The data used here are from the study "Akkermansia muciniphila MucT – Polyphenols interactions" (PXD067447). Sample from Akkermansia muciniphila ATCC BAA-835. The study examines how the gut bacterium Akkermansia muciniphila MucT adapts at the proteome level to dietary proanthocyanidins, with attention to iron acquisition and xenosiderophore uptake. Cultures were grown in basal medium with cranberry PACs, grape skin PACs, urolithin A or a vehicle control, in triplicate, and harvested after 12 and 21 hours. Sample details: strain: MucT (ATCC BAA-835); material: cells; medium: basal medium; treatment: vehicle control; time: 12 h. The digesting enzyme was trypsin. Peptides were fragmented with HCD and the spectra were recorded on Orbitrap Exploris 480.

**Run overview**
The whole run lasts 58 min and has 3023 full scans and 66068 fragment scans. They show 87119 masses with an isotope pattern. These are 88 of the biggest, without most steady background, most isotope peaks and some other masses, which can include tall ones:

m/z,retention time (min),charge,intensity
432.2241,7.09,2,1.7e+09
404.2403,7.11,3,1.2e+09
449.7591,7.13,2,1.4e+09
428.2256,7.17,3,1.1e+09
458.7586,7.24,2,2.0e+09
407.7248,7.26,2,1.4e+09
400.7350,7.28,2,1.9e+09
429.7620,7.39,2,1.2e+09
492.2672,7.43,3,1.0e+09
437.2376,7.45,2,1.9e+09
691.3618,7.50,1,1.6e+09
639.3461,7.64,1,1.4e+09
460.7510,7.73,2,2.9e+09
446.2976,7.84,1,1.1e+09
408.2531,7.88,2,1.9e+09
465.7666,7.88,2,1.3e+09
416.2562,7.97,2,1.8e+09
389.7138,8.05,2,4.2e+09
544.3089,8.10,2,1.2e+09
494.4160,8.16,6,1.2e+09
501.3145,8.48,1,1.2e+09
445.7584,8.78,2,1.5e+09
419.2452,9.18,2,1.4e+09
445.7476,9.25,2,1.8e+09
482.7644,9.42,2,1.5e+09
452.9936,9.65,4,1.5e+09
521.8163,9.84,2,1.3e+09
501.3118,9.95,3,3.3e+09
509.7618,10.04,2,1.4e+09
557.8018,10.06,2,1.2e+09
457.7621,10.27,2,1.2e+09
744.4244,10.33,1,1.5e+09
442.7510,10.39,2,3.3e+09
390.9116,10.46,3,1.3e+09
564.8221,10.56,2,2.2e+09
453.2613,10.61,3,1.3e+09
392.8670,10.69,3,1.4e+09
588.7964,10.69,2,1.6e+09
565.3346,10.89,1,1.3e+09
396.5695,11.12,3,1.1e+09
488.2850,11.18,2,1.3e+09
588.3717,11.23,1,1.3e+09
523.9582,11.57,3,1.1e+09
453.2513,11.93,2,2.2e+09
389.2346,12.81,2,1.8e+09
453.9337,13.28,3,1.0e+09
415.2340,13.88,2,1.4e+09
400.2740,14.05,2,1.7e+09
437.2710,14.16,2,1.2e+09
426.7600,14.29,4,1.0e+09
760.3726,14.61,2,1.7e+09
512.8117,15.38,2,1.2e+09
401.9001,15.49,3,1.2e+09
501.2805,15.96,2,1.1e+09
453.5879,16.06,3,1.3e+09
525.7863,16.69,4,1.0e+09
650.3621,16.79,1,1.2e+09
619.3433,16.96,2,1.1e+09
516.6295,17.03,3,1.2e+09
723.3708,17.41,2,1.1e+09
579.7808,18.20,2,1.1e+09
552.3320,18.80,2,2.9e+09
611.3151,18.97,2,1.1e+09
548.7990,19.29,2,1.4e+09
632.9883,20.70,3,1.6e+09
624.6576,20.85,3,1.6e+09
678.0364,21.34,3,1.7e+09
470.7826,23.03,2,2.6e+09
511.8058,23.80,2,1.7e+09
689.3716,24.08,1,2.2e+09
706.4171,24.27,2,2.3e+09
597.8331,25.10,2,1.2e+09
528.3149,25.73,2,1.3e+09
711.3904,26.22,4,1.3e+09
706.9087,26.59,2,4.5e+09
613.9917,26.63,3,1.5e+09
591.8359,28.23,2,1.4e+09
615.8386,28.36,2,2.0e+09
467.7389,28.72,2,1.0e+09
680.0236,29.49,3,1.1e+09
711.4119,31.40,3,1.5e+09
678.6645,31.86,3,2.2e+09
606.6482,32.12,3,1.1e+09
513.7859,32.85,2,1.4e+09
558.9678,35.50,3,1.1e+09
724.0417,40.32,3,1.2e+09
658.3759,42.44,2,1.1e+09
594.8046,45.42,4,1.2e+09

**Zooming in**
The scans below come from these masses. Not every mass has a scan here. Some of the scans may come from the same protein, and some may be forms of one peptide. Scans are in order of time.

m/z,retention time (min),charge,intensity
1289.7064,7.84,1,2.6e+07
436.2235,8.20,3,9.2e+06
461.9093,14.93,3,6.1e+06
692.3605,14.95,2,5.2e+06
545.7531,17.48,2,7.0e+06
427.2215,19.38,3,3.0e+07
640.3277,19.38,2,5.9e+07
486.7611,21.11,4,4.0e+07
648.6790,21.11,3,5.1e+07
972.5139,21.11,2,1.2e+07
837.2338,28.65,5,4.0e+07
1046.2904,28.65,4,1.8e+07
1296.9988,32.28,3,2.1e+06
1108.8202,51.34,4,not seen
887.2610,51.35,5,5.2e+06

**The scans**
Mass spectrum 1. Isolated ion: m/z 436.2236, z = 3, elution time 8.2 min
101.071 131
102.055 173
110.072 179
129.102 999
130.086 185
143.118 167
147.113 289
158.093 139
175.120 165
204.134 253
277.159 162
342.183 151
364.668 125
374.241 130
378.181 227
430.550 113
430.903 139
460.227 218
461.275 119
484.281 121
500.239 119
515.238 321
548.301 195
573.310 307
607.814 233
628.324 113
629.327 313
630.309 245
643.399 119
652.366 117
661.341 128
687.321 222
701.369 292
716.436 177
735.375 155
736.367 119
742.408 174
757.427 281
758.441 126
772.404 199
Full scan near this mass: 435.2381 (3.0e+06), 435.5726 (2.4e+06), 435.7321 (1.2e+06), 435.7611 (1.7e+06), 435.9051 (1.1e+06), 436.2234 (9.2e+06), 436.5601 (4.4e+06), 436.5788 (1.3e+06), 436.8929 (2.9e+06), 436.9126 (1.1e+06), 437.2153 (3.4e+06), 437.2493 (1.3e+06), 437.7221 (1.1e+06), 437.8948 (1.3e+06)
Proposed peptide: KQGYTTIHC(+71.04)GK, probability 90%
Fragment ions: imm Q 101.071 | imm H 110.072 | y1-H2O 129.102 | y1-NH3 130.086 | y1 147.113 | y2 204.134 | y3 378.181 | precursor-NH3 3+ 430.550 | y4 515.238 | y5 628.324

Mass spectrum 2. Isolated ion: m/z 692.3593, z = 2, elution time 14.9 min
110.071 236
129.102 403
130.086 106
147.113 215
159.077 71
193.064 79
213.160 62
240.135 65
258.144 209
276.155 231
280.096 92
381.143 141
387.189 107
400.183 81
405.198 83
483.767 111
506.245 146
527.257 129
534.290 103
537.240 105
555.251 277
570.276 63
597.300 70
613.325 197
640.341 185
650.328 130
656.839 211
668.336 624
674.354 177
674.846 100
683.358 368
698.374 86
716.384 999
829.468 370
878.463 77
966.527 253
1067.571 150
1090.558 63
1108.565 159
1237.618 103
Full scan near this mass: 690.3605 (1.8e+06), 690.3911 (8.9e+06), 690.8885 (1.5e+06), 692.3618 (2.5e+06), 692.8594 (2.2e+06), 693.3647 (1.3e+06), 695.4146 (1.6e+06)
Proposed peptide: ASGTTHLPLTEEK, probability 99%
Fragment ions: imm H 110.071 | y1-H2O 129.102 | y1-NH3 130.086 | y1 147.113 | b2 159.077 | y2-H2O 258.144 | y2 276.155 | y3-H2O 387.189 | b5-H2O 400.183 | y3 405.198 | y8 2+ 483.767 | y4 506.245 | a6 527.257 | y9 2+ 534.290 | b6-H2O 537.240 | b6 555.251 | internal PLTEE 570.276 | y11 2+ 613.325 | a7 640.341 | b7-H2O 650.328 | y12 2+ 656.839 | b7 668.336 | precursor-H2O 2+ 683.358 | y6-H2O 698.374 | y6 716.384 | y7 829.468 | y8 966.527 | y9 1067.571 | b11-H2O 1090.558 | b11 1108.565

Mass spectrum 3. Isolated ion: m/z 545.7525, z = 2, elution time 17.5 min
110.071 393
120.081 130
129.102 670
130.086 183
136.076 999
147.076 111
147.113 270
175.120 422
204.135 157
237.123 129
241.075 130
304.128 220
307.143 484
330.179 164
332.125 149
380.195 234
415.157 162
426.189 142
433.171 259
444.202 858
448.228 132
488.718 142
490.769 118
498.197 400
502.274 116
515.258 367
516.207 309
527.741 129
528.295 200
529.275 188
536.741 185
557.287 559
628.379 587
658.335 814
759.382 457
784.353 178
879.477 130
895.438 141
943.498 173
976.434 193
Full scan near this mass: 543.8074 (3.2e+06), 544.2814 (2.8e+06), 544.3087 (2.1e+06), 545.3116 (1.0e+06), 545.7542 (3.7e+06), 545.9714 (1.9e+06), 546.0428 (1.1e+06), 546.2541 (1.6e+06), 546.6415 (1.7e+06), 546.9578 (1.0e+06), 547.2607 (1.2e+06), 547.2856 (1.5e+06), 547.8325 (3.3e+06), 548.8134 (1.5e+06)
Proposed peptide: (-17.03)-QGYTTIHCGK, probability 99%
Fragment ions: imm H 110.071 | y1-H2O 129.102 | y1-NH3 130.086 | imm Y 136.076 | y1 147.113 | y2 204.135 | internal HC 241.075 | a3 304.128 | y3 307.143 | b3 332.125 | y7 2+ 380.195 | b4-H2O 415.157 | y4-H2O 426.189 | b4 433.171 | y4 444.202 | b5-H2O 516.207 | y5 557.287 | y6 658.335 | y7 759.382

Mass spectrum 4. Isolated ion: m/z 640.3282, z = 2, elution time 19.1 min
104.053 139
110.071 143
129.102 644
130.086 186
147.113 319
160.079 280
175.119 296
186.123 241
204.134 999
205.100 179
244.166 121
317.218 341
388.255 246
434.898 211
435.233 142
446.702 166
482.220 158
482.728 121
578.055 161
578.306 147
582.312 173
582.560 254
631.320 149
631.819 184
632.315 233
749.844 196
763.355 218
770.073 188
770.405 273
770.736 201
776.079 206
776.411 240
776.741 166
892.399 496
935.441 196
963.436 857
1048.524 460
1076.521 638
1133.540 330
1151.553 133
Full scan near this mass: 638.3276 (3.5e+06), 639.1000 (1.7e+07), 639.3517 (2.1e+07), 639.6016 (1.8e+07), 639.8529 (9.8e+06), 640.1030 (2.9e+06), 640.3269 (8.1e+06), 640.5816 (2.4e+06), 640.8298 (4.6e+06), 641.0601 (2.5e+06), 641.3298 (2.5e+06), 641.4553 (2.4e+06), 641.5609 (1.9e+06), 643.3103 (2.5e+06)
Proposed peptide: YRTPNMEALGK, probability 99%
Fragment ions: imm M 104.053 | y1-H2O 129.102 | y1-NH3 130.086 | y1 147.113 | y2-H2O 186.123 | y2 204.134 | y3 317.218 | y4 388.255 | b7 2+ 446.702 | b8 2+ 482.220 | precursor-H2O 2+ 631.320 | precursor-NH3 2+ 631.819 | b5 632.315 | b6 763.355 | b7 892.399 | a8 935.441 | b8 963.436 | a9 1048.524 | b9 1076.521 | b10 1133.540

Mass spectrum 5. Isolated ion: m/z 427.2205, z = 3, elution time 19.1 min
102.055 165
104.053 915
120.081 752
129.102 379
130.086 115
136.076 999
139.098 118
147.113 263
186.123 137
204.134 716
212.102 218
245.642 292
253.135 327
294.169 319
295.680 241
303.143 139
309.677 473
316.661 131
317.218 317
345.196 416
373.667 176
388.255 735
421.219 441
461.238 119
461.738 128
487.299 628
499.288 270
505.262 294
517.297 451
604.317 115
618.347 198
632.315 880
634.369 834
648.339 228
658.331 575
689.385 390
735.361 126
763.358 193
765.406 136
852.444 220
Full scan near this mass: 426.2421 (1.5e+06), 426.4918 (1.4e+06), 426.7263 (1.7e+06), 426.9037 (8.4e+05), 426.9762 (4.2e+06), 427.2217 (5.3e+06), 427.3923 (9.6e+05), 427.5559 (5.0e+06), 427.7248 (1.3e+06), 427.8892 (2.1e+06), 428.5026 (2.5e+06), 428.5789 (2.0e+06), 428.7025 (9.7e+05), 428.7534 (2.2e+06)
Same neutral mass as scan 4, in a different charge state and at about the same time. Recurring here: that scan's b5, b6, y1, y2, y3 and y4.
Proposed peptide: YRTPNMEALGK, probability 99%
Fragment ions: imm E 102.055 | imm M 104.053 | y1-H2O 129.102 | y1-NH3 130.086 | imm Y 136.076 | y1 147.113 | y2-H2O 186.123 | y2 204.134 | internal PN 212.102 | b2-NH3 303.143 | b5 2+ 316.661 | y3 317.218 | b6-NH3 2+ 373.667 | y4 388.255 | b3 421.219 | y5-H2O 499.288 | y5 517.297 | a5 604.317 | b5 632.315 | y6 648.339 | a6 735.361 | b6 763.358
Further peaks fit a co-eluting peptide: RHPNIAYSMFSRPK (4+, m/z 426.73): b2 294.169 | y4 487.299 | b4 505.262 | b5 618.347 | y5 634.369 | b6 689.385 | y6 765.406 | b7 852.444

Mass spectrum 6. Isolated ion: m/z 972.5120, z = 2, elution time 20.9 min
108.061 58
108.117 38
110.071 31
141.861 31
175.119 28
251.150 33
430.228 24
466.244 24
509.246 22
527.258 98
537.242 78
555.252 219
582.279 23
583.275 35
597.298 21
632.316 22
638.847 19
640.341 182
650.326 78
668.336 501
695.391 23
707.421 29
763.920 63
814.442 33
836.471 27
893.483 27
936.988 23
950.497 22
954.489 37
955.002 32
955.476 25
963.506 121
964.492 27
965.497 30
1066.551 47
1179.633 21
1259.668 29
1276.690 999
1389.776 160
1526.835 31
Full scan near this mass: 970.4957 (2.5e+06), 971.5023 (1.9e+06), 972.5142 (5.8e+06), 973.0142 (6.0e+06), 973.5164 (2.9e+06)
Relative to scan 2, the neutral mass is about 560.31 Da heavier. The peaks in common include that scan's b6 and b7. Shifted by that mass: that scan's y1 to 707.421 (y5 here), y2 to 836.471 (y6 here), y3 to 965.497 (y7 here), y4 to 1066.551 (y8 here), y6 to 1276.690 (y10 here).
Proposed peptide: ASGTTHLPLTEEKIQYR, probability 99%
Fragment ions: imm H 110.071 | y1 175.119 | internal HL 251.150 | y3 466.244 | a6 527.258 | b6-H2O 537.242 | b6 555.252 | y10 2+ 638.847 | a7 640.341 | b7-H2O 650.326 | b7 668.336 | y11 2+ 695.391 | y5 707.421 | y12 2+ 763.920 | y13 2+ 814.442 | y6 836.471 | y15 2+ 893.483 | y16 2+ 936.988 | precursor-H2O 2+ 963.506 | y7 965.497 | y8 1066.551 | y9 1179.633 | y10-NH3 1259.668 | y10 1276.690 | y11 1389.776 | y12 1526.835

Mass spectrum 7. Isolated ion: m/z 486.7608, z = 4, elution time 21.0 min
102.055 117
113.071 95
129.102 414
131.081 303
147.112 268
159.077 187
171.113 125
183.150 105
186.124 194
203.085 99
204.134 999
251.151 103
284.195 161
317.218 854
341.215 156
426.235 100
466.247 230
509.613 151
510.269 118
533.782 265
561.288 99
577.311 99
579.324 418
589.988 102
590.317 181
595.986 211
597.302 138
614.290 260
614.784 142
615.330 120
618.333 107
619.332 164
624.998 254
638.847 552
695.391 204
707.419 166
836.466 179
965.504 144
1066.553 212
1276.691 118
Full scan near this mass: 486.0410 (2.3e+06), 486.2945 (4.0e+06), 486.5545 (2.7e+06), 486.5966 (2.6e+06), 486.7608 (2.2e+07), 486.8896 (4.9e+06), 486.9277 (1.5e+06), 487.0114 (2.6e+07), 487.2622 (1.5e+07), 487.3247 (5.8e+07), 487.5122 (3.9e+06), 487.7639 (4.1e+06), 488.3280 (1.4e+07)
The same neutral mass as scan 6, at another charge and at about the same time. The peaks in common include scan 6's y5, y6, y7, y8, y10, y10 2+ and y11 2+.
Proposed peptide: ASGTTHLPLTEEKIQYR, probability 99%
Fragment ions: imm E 102.055 | a2 131.081 | b2 159.077 | internal HL 251.151 | y10 3+ 426.235 | y12 3+ 509.613 | y8 2+ 533.782 | y4 579.324 | y9 2+ 590.317 | y15 3+ 595.986 | y16 3+ 624.998 | y10 2+ 638.847 | y11 2+ 695.391 | y5 707.419 | y6 836.466 | y7 965.504 | y8 1066.553 | y10 1276.691

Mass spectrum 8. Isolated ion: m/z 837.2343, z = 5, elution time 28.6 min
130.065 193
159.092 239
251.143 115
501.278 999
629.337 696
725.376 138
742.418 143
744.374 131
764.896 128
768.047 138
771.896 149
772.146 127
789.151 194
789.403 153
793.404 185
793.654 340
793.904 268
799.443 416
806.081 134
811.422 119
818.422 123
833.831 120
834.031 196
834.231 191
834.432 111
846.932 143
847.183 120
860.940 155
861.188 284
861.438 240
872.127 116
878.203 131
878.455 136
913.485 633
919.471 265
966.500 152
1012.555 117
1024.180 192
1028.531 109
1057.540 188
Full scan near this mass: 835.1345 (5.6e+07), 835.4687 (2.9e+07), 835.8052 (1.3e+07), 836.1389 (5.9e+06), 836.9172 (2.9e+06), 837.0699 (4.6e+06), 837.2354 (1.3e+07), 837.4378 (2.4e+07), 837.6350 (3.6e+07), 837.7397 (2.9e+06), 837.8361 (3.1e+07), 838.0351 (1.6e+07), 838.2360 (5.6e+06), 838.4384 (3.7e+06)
Proposed peptide: HRVTNWTLLRDQTTDAGHQALKAPADWSVNGIQPAGTR, probability 90%
Fragment ions: imm W 159.092 | y5 2+ 251.143 | y5 501.278 | y6 629.337 | y7 742.418 | b19 3+ 744.374 | b20 3+ 768.047 | y8 799.443 | b13 2+ 811.422 | precursor-NH3 5+ 833.831 | precursor-NH3 5+ isotope 834.031 | precursor-NH3 5+ 2nd isotope 834.231 | precursor-NH3 5+ 3rd isotope 834.432 | b23 3+ 872.127 | y9 913.485 | b15 2+ 919.471 | b26 3+ 966.500 | y10 1012.555 | b27 3+ 1028.531 | b28 3+ 1057.540

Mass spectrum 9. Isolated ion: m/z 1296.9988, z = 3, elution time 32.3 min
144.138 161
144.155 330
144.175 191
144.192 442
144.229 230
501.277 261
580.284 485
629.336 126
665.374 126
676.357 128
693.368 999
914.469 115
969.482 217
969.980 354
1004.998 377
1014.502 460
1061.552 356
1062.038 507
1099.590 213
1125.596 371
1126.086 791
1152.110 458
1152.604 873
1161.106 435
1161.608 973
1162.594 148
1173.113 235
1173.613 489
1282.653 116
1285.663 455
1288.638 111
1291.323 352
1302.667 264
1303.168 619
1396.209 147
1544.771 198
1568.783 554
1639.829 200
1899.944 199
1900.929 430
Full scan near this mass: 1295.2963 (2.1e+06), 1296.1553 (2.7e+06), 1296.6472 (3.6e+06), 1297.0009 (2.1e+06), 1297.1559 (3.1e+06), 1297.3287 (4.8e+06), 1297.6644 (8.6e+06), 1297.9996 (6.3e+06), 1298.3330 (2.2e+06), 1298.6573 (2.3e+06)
Proposed peptide: VTNWTLLRDQTTDAGHQALKAPADWSVNGIQPAGTR, probability 90%
Fragment ions: y5 501.277 | y6 629.336 | b17 2+ 969.482 | b17 2+ isotope 969.980 | b18 2+ 1004.998 | b19 2+ 1061.552 | b9 1099.590 | b20 2+ 1125.596 | b21-H2O 2+ 1152.110 | b21-NH3 2+ 1152.604 | b21 2+ 1161.106 | b21 2+ isotope 1161.608 | y23 2+ 1173.113 | y23 2+ isotope 1173.613 | y12 1285.663 | precursor-NH3 3+ 1291.323 | b24 2+ 1302.667 | b24 2+ isotope 1303.168 | b13 1544.771 | y15 1568.783 | y16 1639.829

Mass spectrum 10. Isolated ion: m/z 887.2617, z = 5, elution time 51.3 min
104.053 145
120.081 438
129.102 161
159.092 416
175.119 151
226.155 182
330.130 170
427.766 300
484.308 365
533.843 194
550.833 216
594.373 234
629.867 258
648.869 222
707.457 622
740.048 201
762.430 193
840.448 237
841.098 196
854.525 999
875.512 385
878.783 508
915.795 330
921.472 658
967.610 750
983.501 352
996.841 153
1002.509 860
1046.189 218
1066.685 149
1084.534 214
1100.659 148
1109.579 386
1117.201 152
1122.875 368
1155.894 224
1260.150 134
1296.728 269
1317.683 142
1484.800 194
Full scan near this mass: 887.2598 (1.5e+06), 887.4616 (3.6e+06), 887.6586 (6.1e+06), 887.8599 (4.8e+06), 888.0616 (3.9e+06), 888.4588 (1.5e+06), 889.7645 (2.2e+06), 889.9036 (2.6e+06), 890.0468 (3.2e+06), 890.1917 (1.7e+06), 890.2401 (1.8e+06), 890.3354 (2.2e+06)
Proposed peptide: RPNIILFLVDDMGWQDTSLPFWREEDGTPKPTFLNKR, probability 90%
Fragment ions: imm M 104.053 | imm F 120.081 | imm W 159.092 | y1 175.119 | internal PK 226.155 | internal VDD 330.130 | b7 2+ 427.766 | b8 2+ 484.308 | b9 2+ 533.843 | y9 2+ 550.833 | b5 594.373 | y11 2+ 629.867 | b11 2+ 648.869 | b6 707.457 | y18 3+ 740.048 | y21 3+ 840.448 | b7 854.525 | y7 875.512 | y22 3+ 878.783 | y23 3+ 921.472 | b8 967.610 | y24 3+ 983.501 | y25 3+ 1002.509 | y26 3+ 1046.189 | b9 1066.685 | y27 3+ 1084.534 | y9 1100.659 | y18 2+ 1109.579 | y28 3+ 1122.875 | y29 3+ 1155.894 | y21 2+ 1260.150 | b11 1296.728 | y22 2+ 1317.683 | b13 1484.800

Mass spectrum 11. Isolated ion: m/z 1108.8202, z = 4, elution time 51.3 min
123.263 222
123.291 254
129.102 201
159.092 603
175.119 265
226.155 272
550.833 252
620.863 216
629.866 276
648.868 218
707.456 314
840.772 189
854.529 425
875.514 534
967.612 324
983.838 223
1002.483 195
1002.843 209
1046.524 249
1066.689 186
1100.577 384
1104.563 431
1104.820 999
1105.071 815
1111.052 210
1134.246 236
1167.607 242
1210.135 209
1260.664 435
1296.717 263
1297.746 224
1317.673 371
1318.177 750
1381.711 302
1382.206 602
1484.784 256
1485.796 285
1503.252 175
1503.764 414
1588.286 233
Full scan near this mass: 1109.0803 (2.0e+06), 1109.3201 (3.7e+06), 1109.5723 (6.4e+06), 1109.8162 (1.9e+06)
Same neutral mass as scan 10, in a different charge state and at about the same time. Shared peaks include that scan's b11, b11 2+, b13, y1, y7, y9 2+, y11 2+ and y22 2+.
Proposed peptide: RPNIILFLVDDMGWQDTSLPFWREEDGTPKPTFLNKR, probability 90%
Fragment ions: imm W 159.092 | y1 175.119 | internal PK 226.155 | y9 2+ 550.833 | y11-H2O 2+ 620.863 | y11 2+ 629.866 | b11 2+ 648.868 | b6 707.456 | b7 854.529 | y7 875.514 | b8 967.612 | b9 1066.689 | y18-H2O 2+ 1100.577 | precursor-NH3 4+ 1104.563 | precursor-NH3 4+ isotope 1104.820 | precursor-NH3 4+ 2nd isotope 1105.071 | b11 1296.717 | y22 2+ 1317.673 | y22 2+ isotope 1318.177 | y23 2+ 1381.711 | y23 2+ isotope 1382.206 | b13 1484.784 | y13-NH3 1485.796 | y25 2+ 1503.252 | y25 2+ isotope 1503.764

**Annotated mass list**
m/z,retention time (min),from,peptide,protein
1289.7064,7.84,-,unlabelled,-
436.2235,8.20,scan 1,KQGYTTIHC(+71.04)GK,Sulfatase (B2UML7)
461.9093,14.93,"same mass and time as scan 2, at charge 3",ASGTTHLPLTEEK,Sulfatase (B2UML7)
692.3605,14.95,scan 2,ASGTTHLPLTEEK,Sulfatase (B2UML7)
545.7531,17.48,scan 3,(-17.03)-QGYTTIHCGK,Sulfatase (B2UML7)
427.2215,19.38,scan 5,YRTPNMEALGK,Sulfatase (B2UML7)
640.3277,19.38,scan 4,YRTPNMEALGK,Sulfatase (B2UML7)
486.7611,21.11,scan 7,ASGTTHLPLTEEKIQYR,Sulfatase (B2UML7)
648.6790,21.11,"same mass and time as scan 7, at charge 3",ASGTTHLPLTEEKIQYR,Sulfatase (B2UML7)
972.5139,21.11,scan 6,ASGTTHLPLTEEKIQYR,Sulfatase (B2UML7)
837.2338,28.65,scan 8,HRVTNWTLLRDQTTDAGHQALKAPADWSVNGIQPAGTR,Sulfatase (B2UML7)
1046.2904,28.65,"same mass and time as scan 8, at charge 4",HRVTNWTLLRDQTTDAGHQALKAPADWSVNGIQPAGTR,Sulfatase (B2UML7)
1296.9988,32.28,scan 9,VTNWTLLRDQTTDAGHQALKAPADWSVNGIQPAGTR,Sulfatase (B2UML7)
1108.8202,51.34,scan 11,RPNIILFLVDDMGWQDTSLPFWREEDGTPKPTFLNKR,Sulfatase (B2UML7)
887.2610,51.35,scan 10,RPNIILFLVDDMGWQDTSLPFWREEDGTPKPTFLNKR,Sulfatase (B2UML7)

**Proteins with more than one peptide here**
- Scans 1, 2, 3, 4, 5, 6, 7, 8, 9, 10 and 11: 8 peptides of Sulfatase (Amuc_1755, B2UML7). These scans cover residues 36-83, 113-167 and 184-194 of its 562 residues.